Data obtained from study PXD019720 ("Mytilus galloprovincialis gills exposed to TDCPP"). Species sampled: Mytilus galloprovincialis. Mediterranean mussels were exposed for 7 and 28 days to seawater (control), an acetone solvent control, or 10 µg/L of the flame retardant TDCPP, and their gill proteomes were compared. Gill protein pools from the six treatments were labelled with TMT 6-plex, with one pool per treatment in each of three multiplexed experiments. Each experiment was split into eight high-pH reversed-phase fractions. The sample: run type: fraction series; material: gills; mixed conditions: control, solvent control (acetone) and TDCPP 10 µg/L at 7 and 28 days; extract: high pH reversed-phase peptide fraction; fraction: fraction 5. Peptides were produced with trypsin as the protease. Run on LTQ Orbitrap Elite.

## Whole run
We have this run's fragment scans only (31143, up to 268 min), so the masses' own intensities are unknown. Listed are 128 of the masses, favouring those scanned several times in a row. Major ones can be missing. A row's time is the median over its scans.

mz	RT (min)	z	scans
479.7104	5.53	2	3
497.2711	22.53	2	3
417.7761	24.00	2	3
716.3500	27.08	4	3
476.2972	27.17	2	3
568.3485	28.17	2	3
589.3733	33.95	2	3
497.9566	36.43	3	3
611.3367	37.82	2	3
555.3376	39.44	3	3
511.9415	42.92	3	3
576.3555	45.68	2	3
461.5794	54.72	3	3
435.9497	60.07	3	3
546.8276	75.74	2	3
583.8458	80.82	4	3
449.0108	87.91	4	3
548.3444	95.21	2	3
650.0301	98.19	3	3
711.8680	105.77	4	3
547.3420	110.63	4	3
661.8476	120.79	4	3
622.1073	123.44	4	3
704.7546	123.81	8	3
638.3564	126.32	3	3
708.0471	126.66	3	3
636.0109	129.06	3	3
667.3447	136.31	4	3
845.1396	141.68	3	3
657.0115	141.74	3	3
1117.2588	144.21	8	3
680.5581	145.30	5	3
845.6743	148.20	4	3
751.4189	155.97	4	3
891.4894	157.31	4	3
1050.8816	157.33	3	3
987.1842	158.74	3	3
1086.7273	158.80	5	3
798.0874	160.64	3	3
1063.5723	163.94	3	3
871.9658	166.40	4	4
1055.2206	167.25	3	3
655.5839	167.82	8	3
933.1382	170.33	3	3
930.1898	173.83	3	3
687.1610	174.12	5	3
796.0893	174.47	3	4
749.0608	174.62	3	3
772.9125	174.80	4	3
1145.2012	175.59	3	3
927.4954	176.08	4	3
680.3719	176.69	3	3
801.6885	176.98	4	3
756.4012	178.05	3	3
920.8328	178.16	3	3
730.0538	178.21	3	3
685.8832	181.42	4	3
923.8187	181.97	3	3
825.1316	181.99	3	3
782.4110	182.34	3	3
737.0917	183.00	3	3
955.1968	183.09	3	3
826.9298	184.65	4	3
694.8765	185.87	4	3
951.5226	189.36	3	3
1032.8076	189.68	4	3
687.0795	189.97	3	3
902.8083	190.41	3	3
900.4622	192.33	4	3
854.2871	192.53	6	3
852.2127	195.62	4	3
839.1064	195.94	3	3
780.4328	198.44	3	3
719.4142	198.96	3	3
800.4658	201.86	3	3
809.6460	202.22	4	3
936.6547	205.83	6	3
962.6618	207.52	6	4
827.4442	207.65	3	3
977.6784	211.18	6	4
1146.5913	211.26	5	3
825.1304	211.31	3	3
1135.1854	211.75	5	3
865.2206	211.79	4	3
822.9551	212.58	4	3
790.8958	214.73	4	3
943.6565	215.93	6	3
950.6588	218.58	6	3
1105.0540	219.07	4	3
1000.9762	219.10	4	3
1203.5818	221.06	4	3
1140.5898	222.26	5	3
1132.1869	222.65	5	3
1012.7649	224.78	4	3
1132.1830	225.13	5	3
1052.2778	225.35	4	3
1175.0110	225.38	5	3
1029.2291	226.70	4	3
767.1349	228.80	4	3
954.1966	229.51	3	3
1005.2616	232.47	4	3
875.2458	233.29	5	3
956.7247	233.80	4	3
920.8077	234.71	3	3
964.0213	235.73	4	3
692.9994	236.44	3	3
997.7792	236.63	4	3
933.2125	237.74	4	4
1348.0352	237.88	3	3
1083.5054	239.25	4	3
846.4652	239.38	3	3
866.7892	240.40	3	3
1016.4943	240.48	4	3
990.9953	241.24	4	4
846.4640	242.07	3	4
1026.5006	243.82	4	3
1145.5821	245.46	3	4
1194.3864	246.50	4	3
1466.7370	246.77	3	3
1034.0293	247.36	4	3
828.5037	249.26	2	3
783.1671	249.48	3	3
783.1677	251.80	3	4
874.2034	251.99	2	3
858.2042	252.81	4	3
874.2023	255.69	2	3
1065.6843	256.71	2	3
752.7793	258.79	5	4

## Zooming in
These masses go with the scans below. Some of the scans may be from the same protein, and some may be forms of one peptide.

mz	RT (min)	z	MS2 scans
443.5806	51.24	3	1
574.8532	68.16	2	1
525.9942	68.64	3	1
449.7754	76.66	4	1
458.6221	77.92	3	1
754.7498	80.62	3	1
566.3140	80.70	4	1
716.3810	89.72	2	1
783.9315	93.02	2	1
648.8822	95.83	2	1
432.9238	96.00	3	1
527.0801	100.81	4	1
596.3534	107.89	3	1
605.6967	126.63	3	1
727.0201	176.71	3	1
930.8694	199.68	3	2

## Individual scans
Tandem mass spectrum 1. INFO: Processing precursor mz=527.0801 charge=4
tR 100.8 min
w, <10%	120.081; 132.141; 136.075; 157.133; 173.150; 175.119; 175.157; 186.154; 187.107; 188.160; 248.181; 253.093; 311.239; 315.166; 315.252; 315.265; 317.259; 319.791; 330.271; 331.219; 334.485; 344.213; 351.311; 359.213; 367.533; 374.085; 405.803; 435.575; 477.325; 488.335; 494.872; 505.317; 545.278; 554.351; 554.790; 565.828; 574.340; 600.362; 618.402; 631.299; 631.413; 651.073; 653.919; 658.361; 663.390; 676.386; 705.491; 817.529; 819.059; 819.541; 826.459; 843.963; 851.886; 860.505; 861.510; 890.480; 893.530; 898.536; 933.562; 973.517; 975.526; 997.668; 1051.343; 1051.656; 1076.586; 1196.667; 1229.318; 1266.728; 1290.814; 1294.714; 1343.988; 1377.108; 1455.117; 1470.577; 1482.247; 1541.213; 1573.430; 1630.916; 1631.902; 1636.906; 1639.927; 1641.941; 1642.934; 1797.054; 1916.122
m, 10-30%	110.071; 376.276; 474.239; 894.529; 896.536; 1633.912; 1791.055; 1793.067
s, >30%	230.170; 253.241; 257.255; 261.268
Fragment ions: y_1+ +K[TMT6plex] = 376.276, y_2+ +E = 505.317, y_3+ +I = 618.402, y_4++ +K[TMT6plex] = 488.335, b_1+ +[TMT6plex]-E = 359.213, b_2+ +D = 474.239, b_3+ +A = 545.278, b_4+ +L = 658.361, b_6++ +K[TMT6plex]D = 565.828, a_1+ = 331.219, cleaved tag = 230.170
Candidate: [TMT6plex]-EDALK[TMT6plex]DK[TMT6plex]IEK[TMT6plex] (very likely)
Source protein: Heat shock protein 90kDa beta (MGAL_10B072105, A0A8B6BR27)

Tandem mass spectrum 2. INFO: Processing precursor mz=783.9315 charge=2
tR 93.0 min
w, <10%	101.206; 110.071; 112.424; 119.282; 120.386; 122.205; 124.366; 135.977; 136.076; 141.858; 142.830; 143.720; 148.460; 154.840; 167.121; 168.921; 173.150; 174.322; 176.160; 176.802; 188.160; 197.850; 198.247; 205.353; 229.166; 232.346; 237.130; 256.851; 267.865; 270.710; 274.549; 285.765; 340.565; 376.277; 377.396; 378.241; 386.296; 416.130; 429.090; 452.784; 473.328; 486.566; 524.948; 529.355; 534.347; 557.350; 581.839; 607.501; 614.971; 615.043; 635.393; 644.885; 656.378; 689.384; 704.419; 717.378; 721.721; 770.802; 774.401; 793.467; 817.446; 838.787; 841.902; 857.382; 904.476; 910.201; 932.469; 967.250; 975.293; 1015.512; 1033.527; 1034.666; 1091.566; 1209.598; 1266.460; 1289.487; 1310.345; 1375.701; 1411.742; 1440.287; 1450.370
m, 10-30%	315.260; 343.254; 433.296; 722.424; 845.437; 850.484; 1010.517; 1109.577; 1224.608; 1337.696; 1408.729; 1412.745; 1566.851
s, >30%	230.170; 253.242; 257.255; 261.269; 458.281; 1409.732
Fragment ions: y_1+ +K[TMT6plex] = 376.277, y_2+ +G = 433.296, y_3+ +T = 534.347, y_4+ +T = 635.393, y_5+ +S = 722.424, y_6+ +A = 793.467, y_7+ +G = 850.484, y_8+ +C[Carbamidomethyl] = 1010.517, y_9+ +V = 1109.577, y_10+ +D = 1224.608, b_1+ +[TMT6plex]-I = 343.254, b_2+ +D = 458.281, b_3+ +V = 557.350, b_4+ +C[Carbamidomethyl] = 717.378, b_5+ +G = 774.401, b_6+ +A = 845.437, b_7+ +S = 932.469, b_8+ +T = 1033.527, y_5-H2O+ = 704.419, y_9-H2O+ = 1091.566, b_8-H2O+ = 1015.512, a_1+ = 315.260, a_3+ = 529.355, a_4+ = 689.384, a_6+ = 817.446, a_7+ = 904.476, precursor+ = 1566.851, cleaved tag = 230.170
Candidate: [TMT6plex]-IDVC[Carbamidomethyl]GASTTGK[TMT6plex] (near certain)
Source protein: Spectrin beta (MGAL_10B018928, A0A8B6F9T9)

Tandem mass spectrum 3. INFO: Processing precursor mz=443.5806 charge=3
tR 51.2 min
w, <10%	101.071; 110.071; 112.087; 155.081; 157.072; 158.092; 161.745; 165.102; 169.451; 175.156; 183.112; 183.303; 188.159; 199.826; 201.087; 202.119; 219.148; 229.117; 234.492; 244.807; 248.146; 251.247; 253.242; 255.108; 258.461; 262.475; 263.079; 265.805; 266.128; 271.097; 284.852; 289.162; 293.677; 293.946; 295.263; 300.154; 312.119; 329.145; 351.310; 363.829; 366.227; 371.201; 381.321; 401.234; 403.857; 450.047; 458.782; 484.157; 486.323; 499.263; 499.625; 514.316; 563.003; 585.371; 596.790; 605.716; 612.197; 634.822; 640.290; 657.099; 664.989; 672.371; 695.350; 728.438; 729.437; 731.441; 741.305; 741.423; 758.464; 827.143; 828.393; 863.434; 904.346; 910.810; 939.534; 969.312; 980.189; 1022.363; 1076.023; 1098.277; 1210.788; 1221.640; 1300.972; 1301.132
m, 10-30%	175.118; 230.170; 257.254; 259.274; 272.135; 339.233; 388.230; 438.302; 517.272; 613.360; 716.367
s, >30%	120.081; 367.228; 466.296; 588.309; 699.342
Fragment ions: y_1+ +R = 175.118, y_2+ +N = 289.162, y_3+ +V = 388.230, y_4+ +E = 517.272, y_5+ +A = 588.309, y_6+ +Q = 716.367, y_7+ +F = 863.434, b_1+ +[TMT6plex]-H = 367.228, b_2+ +V = 466.296, b_3+ +F = 613.360, b_4+ +Q = 741.423, y_1-NH3+ = 158.092, y_2-NH3+ = 272.135, y_3-NH3+ = 371.201, y_4-H2O+ = 499.263, y_6-NH3+ = 699.342, a_1+ = 339.233, a_2+ = 438.302, a_3+ = 585.371, internal-AE = 201.087, internal-EV = 229.117, internal-AEV = 300.154, internal-QAE = 329.145, immonium Q = 101.071, immonium H = 110.071, immonium R-NH3 = 112.087, immonium F = 120.081, cleaved tag = 230.170
Candidate: [TMT6plex]-HVFQAEVNR (near certain)
Source protein: Heat shock protein 90kDa beta (MGAL_10B072105, A0A8B6BR27)

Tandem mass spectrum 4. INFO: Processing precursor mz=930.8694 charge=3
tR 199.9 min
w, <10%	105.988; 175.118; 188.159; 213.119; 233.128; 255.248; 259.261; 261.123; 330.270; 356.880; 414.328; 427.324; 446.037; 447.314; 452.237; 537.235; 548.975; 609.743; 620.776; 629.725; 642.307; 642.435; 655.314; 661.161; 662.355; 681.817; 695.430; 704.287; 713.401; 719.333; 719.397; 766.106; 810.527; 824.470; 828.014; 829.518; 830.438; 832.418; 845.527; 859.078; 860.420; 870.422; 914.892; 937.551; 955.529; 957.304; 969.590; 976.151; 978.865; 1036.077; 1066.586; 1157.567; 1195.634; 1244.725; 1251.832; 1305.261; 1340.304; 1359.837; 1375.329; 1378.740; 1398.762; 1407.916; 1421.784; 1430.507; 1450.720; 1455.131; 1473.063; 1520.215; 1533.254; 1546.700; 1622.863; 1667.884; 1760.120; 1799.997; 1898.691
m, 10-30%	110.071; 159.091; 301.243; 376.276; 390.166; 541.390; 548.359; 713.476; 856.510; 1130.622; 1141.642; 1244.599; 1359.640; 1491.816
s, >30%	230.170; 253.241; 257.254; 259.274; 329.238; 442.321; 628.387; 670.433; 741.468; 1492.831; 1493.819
Fragment ions: y_1+ +K[TMT6plex] = 376.276, y_2+ +A = 447.314, y_3+ +T = 548.359, y_4+ +F = 695.430, y_5+ +E = 824.470, y_6+ +L = 937.551, y_7+ +E = 1066.586, y_8+ +E = 1195.634, b_1+ +[TMT6plex]-V = 329.238, b_2+ +I = 442.321, b_3+ +V = 541.390, b_4+ +E = 670.433, b_5+ +W = 856.510, b_6+ +L = 969.590, b_8+ +GD = 1141.642, a_1+ = 301.243, a_2+ = 414.328, a_4+ = 642.435, internal-PK[TMT6plex]EE = 713.401, internal-PK[TMT6plex]EELE = 955.529, immonium W = 159.091, cleaved tag = 230.170
Candidate: [TMT6plex]-VIVEWLGDPK[TMT6plex]EELEFTAK[TMT6plex] (near certain)
Source protein: Protein farnesyltransferase/geranylgeranyltransferase type-1 subunit alpha (MGAL_10B015334, A0A8B6D1H1)
Another precursor seems to contribute: [TMT6plex]-VELGIPYELWDSTSVEVAHMQR/3 at m/z 930.15, with y_1+ = 175.118, b_4+ = 628.387, y_5+ = 642.307, b_5+ = 741.468, y_7+ = 870.422, b_8+ = 1130.622, y_10+ = 1157.567, y_11+ = 1244.599

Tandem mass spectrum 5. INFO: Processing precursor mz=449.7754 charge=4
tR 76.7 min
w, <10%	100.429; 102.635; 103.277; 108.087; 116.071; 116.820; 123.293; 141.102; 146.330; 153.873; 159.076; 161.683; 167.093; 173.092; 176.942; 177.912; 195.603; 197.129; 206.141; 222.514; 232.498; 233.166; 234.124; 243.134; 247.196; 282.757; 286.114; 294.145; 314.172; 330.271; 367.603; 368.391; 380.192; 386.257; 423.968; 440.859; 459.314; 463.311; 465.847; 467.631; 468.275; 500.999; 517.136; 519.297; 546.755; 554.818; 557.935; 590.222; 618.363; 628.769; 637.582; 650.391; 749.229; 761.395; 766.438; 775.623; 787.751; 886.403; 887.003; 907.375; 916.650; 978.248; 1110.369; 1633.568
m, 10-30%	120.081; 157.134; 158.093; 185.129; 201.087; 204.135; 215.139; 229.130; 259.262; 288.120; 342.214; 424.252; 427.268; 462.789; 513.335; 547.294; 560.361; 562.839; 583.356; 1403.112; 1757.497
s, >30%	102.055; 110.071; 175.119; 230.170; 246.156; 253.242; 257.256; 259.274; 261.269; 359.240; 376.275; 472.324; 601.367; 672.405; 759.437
Fragment ions: y_1+ +R = 175.119, y_2+ +A = 246.156, y_3+ +L = 359.240, y_4+ +I = 472.324, y_5+ +E = 601.367, y_6+ +A = 672.405, y_7+ +S = 759.437, b_3++ +[TMT6plex]-K[TMT6plex]HE = 427.268, b_4++ +A = 462.789, b_6++ +IS = 562.839, y_1-NH3+ = 158.093, y_2-NH3+ = 229.130, y_3-NH3+ = 342.214, y_5-H2O+ = 583.356, internal-SAE = 288.120, internal-EAI = 314.172, immonium E = 102.055, immonium H = 110.071, cleaved tag = 230.170
Candidate: [TMT6plex]-K[TMT6plex]HEAISAEILAR (near certain)
Source protein: Spectrin beta (MGAL_10B018928, A0A8B6F9T9)

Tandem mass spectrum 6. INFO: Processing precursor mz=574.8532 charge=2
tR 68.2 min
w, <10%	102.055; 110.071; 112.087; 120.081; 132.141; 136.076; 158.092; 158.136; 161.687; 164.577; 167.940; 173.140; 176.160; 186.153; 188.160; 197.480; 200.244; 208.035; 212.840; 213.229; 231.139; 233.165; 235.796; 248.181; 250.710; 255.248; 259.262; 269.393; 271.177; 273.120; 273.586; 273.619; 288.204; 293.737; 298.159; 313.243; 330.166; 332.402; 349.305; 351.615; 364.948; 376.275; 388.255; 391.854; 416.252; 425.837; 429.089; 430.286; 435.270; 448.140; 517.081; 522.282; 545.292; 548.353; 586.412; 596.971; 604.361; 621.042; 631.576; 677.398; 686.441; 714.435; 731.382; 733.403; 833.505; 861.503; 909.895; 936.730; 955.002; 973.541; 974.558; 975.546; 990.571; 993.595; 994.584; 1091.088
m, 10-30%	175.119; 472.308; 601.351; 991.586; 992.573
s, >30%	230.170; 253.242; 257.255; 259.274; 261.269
Fragment ions: y_1+ +R = 175.119, y_2+ +L = 288.204, y_3+ +F = 435.270, y_4+ +I = 548.353, y_5+ +E = 677.398, b_2+ +NK[TMT6plex] = 472.308, b_3+ +E = 601.351, b_4+ +I = 714.435, b_5+ +F = 861.503, y_1-NH3+ = 158.092, y_2-NH3+ = 271.177, a_4+ = 686.441, a_5+ = 833.505, immonium E = 102.055, immonium R-NH3 = 112.087, immonium F = 120.081, cleaved tag = 230.170
Candidate: NK[TMT6plex]EIFLR (toss-up)
Source protein: Heat shock protein 90kDa beta (MGAL_10B072105, A0A8B6BR27), if the peptide is right

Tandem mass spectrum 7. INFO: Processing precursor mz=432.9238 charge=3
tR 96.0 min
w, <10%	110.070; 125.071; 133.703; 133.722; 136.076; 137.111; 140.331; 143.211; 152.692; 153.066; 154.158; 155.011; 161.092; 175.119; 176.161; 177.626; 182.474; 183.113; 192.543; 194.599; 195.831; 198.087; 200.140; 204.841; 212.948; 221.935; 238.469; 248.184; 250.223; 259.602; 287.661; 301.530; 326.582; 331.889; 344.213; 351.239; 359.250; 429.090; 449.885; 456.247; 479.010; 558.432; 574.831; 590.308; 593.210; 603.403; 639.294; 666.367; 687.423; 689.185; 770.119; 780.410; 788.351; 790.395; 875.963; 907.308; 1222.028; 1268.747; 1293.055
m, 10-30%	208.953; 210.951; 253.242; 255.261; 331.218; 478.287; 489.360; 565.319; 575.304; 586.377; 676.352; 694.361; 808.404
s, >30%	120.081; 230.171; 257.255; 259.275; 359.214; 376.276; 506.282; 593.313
Fragment ions: y_1+ +K[TMT6plex] = 376.276, y_2+ +I = 489.360, y_3+ +N = 603.403, b_1+ +[TMT6plex]-E = 359.214, b_2+ +F = 506.282, b_3+ +S = 593.313, b_4+ +T = 694.361, b_5+ +N = 808.404, y_1-NH3+ = 359.250, y_3-NH3+ = 586.377, y_4-NH3+ = 687.423, y_4-NH3++ = 344.213, b_3-H2O+ = 575.304, b_4-H2O+ = 676.352, b_5-H2O+ = 790.395, a_1+ = 331.218, a_2+ = 478.287, a_3+ = 565.319, a_4+ = 666.367, a_5+ = 780.410, immonium F = 120.081, cleaved tag = 230.171
Candidate: [TMT6plex]-EFSTNIK[TMT6plex] (near certain)
Source protein: Heat shock protein 90kDa beta (MGAL_10B072105, A0A8B6BR27)

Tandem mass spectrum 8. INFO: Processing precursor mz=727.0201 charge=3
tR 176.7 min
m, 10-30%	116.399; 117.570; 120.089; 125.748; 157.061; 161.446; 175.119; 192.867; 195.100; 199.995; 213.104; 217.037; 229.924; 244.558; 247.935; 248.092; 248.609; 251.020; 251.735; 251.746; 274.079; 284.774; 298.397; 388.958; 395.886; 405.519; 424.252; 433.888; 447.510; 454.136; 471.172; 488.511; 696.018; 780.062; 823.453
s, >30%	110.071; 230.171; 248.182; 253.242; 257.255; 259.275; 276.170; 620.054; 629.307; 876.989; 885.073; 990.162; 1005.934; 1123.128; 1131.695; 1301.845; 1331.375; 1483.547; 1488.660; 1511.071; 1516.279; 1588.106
Fragment ions: none made
Candidate: unidentified

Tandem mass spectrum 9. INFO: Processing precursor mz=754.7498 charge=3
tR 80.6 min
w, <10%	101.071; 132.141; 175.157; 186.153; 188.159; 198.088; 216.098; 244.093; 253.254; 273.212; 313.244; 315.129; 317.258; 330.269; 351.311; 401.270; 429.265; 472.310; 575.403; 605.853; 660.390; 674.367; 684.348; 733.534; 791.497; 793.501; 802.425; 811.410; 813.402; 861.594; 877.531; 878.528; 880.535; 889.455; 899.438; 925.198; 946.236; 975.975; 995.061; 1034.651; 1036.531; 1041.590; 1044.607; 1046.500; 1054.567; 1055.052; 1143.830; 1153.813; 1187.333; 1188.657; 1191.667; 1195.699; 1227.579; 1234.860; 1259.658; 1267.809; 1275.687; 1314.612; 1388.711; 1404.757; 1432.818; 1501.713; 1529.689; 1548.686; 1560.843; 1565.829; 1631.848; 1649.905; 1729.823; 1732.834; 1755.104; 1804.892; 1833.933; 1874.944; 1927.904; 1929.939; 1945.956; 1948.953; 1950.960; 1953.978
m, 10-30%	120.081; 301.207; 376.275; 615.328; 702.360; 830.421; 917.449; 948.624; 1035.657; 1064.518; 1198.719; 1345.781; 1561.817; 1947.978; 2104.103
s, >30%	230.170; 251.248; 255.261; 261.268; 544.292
Fragment ions: y_1+ +K[TMT6plex] = 376.275, y_2+ +K[TMT6plex] = 733.534, y_3+ +Q = 861.594, y_4+ +S = 948.624, y_5+ +S = 1035.657, y_6+ +Y = 1198.719, y_7+ +F = 1345.781, y_8+ +S = 1432.818, b_1+ +[TMT6plex]-A = 301.207, b_2+ +Q = 429.265, b_3+ +D = 544.292, b_4+ +A = 615.328, b_5+ +S = 702.360, b_6+ +Q = 830.421, b_7+ +S = 917.449, b_8+ +F = 1064.518, b_9+ +Y = 1227.579, b_10+ +S = 1314.612, b_12+ +SQ = 1529.689, b_5-H2O+ = 684.348, b_7-H2O+ = 899.438, b_8-H2O+ = 1046.500, a_1+ = 273.212, a_2+ = 401.270, a_5+ = 674.367, a_6+ = 802.425, a_7+ = 889.455, a_12+ = 1501.713, internal-QDA = 315.129, internal-SSQK[TMT6plex] = 660.390, immonium Q = 101.071, immonium F = 120.081, cleaved tag = 230.170
Candidate: [TMT6plex]-AQDASQSFYSSQK[TMT6plex]K[TMT6plex] (near certain)
Source protein: Heat shock protein 90kDa beta (MGAL_10B072105, A0A8B6BR27)

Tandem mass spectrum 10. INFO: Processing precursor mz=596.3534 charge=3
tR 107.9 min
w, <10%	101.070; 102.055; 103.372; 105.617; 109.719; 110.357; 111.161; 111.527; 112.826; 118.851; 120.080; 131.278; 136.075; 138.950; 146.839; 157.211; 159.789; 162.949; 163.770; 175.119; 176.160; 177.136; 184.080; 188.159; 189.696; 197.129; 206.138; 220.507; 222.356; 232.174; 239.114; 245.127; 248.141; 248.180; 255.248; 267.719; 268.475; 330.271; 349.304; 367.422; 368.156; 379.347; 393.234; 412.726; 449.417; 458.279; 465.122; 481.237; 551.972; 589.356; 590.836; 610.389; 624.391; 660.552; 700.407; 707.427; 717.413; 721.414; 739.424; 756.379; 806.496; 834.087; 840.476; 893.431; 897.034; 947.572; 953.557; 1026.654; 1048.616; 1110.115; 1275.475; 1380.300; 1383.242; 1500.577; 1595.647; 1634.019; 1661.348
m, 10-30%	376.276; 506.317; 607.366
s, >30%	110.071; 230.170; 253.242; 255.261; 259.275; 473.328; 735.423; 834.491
Fragment ions: y_1+ +K[TMT6plex] = 376.276, y_2+ +P = 473.328, y_3+ +H = 610.389, y_4+ +E = 739.424, y_5+ +T = 840.476, y_6+ +I = 953.557, b_1+ +[TMT6plex]-Y = 393.234, b_2+ +I = 506.317, b_3+ +T = 607.366, b_4+ +Q = 735.423, b_5+ +V = 834.491, b_6+ +I = 947.572, b_7+ +T = 1048.616, y_4-H2O+ = 721.414, b_3-H2O+ = 589.356, b_4-H2O+ = 717.413, a_4+ = 707.427, a_5+ = 806.496, internal-TEH = 368.156, internal-ITEH = 481.237, immonium Q = 101.070, immonium E = 102.055, immonium H = 110.071, immonium Y = 136.075, cleaved tag = 230.170
Candidate: [TMT6plex]-YITQVITEHPK[TMT6plex] (near certain)
Source protein: Protein farnesyltransferase/geranylgeranyltransferase type-1 subunit alpha (MGAL_10B015334, A0A8B6D1H1)

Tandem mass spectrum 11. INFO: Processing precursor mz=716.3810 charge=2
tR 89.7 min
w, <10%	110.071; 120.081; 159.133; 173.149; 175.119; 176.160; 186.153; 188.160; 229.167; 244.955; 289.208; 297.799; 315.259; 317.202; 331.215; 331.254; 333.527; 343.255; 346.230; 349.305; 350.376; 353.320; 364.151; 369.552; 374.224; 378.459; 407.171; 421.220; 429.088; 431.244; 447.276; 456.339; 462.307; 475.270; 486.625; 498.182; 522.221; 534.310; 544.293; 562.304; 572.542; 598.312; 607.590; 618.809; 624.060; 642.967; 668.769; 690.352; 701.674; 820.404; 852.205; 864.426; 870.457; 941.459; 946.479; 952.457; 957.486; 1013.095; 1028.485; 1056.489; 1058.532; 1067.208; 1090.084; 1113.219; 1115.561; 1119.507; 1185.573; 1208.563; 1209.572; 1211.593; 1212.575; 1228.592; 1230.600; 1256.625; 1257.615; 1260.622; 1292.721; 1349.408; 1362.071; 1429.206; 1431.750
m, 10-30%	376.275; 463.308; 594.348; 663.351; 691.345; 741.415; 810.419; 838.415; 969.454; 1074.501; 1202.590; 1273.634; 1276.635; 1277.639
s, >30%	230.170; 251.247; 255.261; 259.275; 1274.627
Fragment ions: y_1+ +K[TMT6plex] = 376.275, y_2+ +S = 463.308, y_3+ +M = 594.348, y_4+ +F = 741.415, y_5+ +E = 870.457, y_6+ +S = 957.486, y_7+ +T = 1058.532, y_8+ +G = 1115.561, b_1+ +[TMT6plex]-S = 317.202, b_2+ +G = 374.224, b_3+ +T = 475.270, b_4+ +S = 562.304, b_5+ +E = 691.345, b_6+ +F = 838.415, b_7+ +M = 969.454, b_8+ +S = 1056.489, b_4-H2O+ = 544.293, b_6-H2O+ = 820.404, a_1+ = 289.208, a_2+ = 346.230, a_3+ = 447.276, a_4+ = 534.310, a_5+ = 663.351, a_6+ = 810.419, a_7+ = 941.459, a_8+ = 1028.485, precursor+ = 1431.750, internal-SEF = 364.151, immonium F = 120.081, cleaved tag = 230.170
Candidate: [TMT6plex]-SGTSEFMSK[TMT6plex] (near certain)
Source protein: Heat shock protein 90kDa beta (MGAL_10B072105, A0A8B6BR27)

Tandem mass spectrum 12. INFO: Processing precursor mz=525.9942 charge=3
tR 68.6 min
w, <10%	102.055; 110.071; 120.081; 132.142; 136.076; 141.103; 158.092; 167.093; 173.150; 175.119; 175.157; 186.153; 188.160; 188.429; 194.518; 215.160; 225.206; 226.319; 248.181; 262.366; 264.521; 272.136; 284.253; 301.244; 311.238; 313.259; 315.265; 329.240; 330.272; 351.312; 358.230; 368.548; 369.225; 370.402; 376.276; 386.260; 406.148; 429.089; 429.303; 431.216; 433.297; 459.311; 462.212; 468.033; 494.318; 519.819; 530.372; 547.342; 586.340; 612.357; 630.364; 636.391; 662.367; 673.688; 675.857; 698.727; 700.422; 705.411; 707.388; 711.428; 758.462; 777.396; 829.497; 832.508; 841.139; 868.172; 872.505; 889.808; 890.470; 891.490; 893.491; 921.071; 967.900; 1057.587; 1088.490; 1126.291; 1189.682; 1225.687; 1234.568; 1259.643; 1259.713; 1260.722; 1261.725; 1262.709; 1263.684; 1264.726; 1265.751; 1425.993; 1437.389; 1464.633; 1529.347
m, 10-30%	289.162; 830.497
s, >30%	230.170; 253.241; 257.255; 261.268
Fragment ions: y_1+ +K[TMT6plex] = 376.276, y_2+ +G = 433.297, y_3+ +N = 547.342, y_4+ +D = 662.367, y_5+ +D = 777.396, y_6+ +I = 890.470, b_1+ +[TMT6plex]-V = 329.240, a_1+ = 301.244, cleaved tag = 230.170
Candidate: [TMT6plex]-VK[TMT6plex]IDDNGK[TMT6plex] (very likely)
Source protein: Spectrin beta (MGAL_10B018928, A0A8B6F9T9)

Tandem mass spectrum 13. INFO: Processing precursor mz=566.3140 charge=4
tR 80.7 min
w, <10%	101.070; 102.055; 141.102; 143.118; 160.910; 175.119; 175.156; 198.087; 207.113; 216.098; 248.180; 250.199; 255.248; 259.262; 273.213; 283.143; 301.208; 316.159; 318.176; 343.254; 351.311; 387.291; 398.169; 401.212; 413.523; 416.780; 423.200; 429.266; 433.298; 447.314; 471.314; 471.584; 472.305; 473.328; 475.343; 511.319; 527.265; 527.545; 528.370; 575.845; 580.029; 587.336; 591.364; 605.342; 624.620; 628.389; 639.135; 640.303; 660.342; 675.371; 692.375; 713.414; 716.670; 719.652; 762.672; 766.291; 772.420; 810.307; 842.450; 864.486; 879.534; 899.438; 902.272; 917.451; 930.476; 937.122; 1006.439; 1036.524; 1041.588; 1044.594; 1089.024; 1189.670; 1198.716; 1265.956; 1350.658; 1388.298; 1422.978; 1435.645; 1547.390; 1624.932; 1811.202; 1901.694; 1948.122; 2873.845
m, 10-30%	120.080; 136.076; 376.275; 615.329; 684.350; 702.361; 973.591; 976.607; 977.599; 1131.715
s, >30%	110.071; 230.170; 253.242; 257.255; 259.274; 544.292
Same neutral mass as scan 9, in a different charge state and at about the same time. Recurring here: that scan's b_1+, b_2+, b_3+, b_4+, b_5+, b_7+, y_1+ and y_6+.
Fragment ions: y_1+ +K[TMT6plex] = 376.275, y_6+ = 1198.716, b_1+ +[TMT6plex]-A = 301.208, b_2+ +Q = 429.266, b_3+ +D = 544.292, b_4+ +A = 615.329, b_5+ +S = 702.361, b_7+ +QS = 917.451, b_3-NH3+ = 527.265, b_5-H2O+ = 684.350, b_7-H2O+ = 899.438, a_1+ = 273.213, a_4+ = 587.336, internal-SFY = 398.169, immonium Q = 101.070, immonium F = 120.080, immonium Y = 136.076, cleaved tag = 230.170
Candidate: [TMT6plex]-AQDASQSFYSSQK[TMT6plex]K[TMT6plex] (near certain)
Source protein: Heat shock protein 90kDa beta (MGAL_10B072105, A0A8B6BR27)

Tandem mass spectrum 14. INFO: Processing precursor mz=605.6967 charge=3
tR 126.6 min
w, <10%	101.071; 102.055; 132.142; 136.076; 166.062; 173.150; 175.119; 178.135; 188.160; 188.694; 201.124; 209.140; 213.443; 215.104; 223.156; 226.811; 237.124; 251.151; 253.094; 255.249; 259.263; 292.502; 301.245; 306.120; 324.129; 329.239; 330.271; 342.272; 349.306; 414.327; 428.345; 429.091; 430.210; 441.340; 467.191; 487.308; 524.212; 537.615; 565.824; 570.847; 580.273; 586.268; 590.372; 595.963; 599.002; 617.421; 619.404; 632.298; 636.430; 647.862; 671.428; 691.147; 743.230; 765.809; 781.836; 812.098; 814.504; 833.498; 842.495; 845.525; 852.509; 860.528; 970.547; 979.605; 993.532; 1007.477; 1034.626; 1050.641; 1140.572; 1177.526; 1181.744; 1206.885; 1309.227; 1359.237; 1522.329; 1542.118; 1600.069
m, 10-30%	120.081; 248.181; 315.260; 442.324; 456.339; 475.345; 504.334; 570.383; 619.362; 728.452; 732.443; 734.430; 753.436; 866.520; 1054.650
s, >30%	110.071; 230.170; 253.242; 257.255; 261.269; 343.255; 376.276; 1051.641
Fragment ions: y_1+ +K[TMT6plex] = 376.276, y_2+ +Q = 504.334, y_3+ +D = 619.362, y_4+ +I = 732.443, y_5+ +L = 845.525, b_1+ +[TMT6plex]-V = 329.239, b_2+ +L = 442.324, b_3+ +Q = 570.383, b_4+ +T = 671.428, b_5+ +G = 728.452, b_6+ +N = 842.495, b_7+ +Q = 970.547, y_2-NH3+ = 487.308, a_1+ = 301.245, a_2+ = 414.327, a_6+ = 814.504, immonium Q = 101.071, cleaved tag = 230.170
Candidate: [TMT6plex]-VLQTGNQLIDQK[TMT6plex] (near certain)
Source protein: Spectrin beta (MGAL_10B018928, A0A8B6F9T9)

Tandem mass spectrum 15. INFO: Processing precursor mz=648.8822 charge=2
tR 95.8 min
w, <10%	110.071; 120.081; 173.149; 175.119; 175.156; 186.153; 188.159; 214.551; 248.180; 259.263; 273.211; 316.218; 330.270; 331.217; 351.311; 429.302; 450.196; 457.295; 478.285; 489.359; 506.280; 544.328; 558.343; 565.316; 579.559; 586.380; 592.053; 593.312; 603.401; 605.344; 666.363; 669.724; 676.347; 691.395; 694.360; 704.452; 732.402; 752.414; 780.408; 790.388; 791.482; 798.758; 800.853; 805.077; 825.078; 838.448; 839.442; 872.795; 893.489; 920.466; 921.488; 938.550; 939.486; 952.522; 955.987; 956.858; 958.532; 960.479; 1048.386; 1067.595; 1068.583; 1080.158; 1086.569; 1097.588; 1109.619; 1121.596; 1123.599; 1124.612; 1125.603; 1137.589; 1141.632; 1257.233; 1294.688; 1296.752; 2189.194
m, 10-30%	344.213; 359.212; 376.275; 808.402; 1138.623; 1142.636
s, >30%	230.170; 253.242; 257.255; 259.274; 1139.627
Same neutral mass as scan 7, in a different charge state and at about the same time. Recurring here: that scan's b_1+, b_2+, b_3+, b_4+, b_5+, y_1+, y_2+ and y_3+.
Fragment ions: y_1+ +K[TMT6plex] = 376.275, y_2+ +I = 489.359, y_3+ +N = 603.401, y_4+ +T = 704.452, y_5+ +S = 791.482, y_6+ +F = 938.550, b_1+ +[TMT6plex]-E = 359.212, b_2+ +F = 506.280, b_3+ +S = 593.312, b_4+ +T = 694.360, b_5+ +N = 808.402, b_6+ +I = 921.488, y_3-NH3+ = 586.380, y_4-NH3++ = 344.213, b_4-H2O+ = 676.347, b_5-H2O+ = 790.388, a_1+ = 331.217, a_2+ = 478.285, a_3+ = 565.316, a_4+ = 666.363, a_5+ = 780.408, a_6+ = 893.489, precursor+ = 1296.752, internal-FSTN = 450.196, immonium F = 120.081, cleaved tag = 230.170
Candidate: [TMT6plex]-EFSTNIK[TMT6plex] (near certain)
Source protein: Heat shock protein 90kDa beta (MGAL_10B072105, A0A8B6BR27)

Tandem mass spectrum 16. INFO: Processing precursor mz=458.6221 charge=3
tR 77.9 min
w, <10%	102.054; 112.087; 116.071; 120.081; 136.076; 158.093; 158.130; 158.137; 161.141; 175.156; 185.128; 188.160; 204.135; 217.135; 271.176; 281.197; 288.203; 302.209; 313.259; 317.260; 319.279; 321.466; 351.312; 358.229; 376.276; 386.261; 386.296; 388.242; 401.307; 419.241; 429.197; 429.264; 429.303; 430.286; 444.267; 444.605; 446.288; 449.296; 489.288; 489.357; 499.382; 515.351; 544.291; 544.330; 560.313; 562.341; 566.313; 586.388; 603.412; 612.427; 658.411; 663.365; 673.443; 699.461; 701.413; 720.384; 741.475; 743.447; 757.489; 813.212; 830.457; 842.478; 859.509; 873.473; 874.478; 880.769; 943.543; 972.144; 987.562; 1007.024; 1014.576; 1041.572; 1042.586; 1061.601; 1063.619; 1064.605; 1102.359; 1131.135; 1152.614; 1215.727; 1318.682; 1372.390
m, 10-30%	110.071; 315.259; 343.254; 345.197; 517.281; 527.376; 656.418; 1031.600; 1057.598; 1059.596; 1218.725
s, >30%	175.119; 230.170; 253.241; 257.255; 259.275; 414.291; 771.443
Fragment ions: y_1+ +R = 175.119, y_3+ +AK[TMT6plex] = 603.412, y_3++ = 302.209, y_7+ = 1031.600, b_1+ +[TMT6plex]-I = 343.254, b_2+ +A = 414.291, b_3+ +L = 527.376, b_4+ +E = 656.418, b_5+ +D = 771.443, b_6+ +A = 842.478, y_1-NH3+ = 158.093, y_2-NH3+ = 515.351, y_3-NH3+ = 586.388, y_4-NH3+ = 701.413, y_5-NH3+ = 830.457, y_6-NH3+ = 943.543, y_7-NH3+ = 1014.576, a_1+ = 315.259, a_2+ = 386.296, a_3+ = 499.382, a_5+ = 743.447, internal-ALED = 429.197, internal-DAK[TMT6plex] = 544.330, immonium E = 102.054, immonium R-NH3 = 112.087, cleaved tag = 230.170
Candidate: [TMT6plex]-IALEDAK[TMT6plex]R (near certain)
Source protein: Spectrin beta (MGAL_10B018928, A0A8B6F9T9)

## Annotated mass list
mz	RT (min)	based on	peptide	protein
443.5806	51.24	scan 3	[TMT6plex]-HVFQAEVNR	Heat shock protein 90kDa beta (A0A8B6BR27)
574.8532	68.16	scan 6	NK[TMT6plex]EIFLR (uncertain)	Heat shock protein 90kDa beta (A0A8B6BR27), if the peptide is right
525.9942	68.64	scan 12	[TMT6plex]-VK[TMT6plex]IDDNGK[TMT6plex]	Spectrin beta (A0A8B6F9T9)
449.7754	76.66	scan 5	[TMT6plex]-K[TMT6plex]HEAISAEILAR	Spectrin beta (A0A8B6F9T9)
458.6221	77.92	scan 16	[TMT6plex]-IALEDAK[TMT6plex]R	Spectrin beta (A0A8B6F9T9)
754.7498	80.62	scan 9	[TMT6plex]-AQDASQSFYSSQK[TMT6plex]K[TMT6plex]	Heat shock protein 90kDa beta (A0A8B6BR27)
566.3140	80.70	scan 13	[TMT6plex]-AQDASQSFYSSQK[TMT6plex]K[TMT6plex]	Heat shock protein 90kDa beta (A0A8B6BR27)
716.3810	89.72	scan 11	[TMT6plex]-SGTSEFMSK[TMT6plex]	Heat shock protein 90kDa beta (A0A8B6BR27)
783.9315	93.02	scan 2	[TMT6plex]-IDVC[Carbamidomethyl]GASTTGK[TMT6plex]	Spectrin beta (A0A8B6F9T9)
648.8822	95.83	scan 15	[TMT6plex]-EFSTNIK[TMT6plex]	Heat shock protein 90kDa beta (A0A8B6BR27)
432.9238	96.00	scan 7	[TMT6plex]-EFSTNIK[TMT6plex]	Heat shock protein 90kDa beta (A0A8B6BR27)
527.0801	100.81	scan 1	[TMT6plex]-EDALK[TMT6plex]DK[TMT6plex]IEK[TMT6plex]	Heat shock protein 90kDa beta (A0A8B6BR27)
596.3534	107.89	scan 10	[TMT6plex]-YITQVITEHPK[TMT6plex]	Protein farnesyltransferase/geranylgeranyltransferase type-1 subunit alpha (A0A8B6D1H1)
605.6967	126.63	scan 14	[TMT6plex]-VLQTGNQLIDQK[TMT6plex]	Spectrin beta (A0A8B6F9T9)
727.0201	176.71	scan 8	unknown	-
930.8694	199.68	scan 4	[TMT6plex]-VIVEWLGDPK[TMT6plex]EELEFTAK[TMT6plex]	Protein farnesyltransferase/geranylgeranyltransferase type-1 subunit alpha (A0A8B6D1H1)

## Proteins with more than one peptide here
- Scans 1, 3, 7, 9, 11, 13 and 15: 5 peptides of Heat shock protein 90kDa beta (MGAL_10B072105, A0A8B6BR27). These scans cover residues 80-88, 173-181, 495-501, 632-641 and 678-691 of its 1209 residues. Scan 6 may belong here too.
- Scans 2, 5, 12, 14 and 16: 5 peptides of Spectrin beta (MGAL_10B018928, A0A8B6F9T9). These scans cover residues 480-491, 568-575, 671-681, 948-955 and 1645-1656 of its 2377 residues.
- Scans 4 and 10: 2 peptides of Protein farnesyltransferase/geranylgeranyltransferase type-1 subunit alpha (MGAL_10B015334, A0A8B6D1H1). These scans cover residues 104-114 and 124-141 of its 331 residues.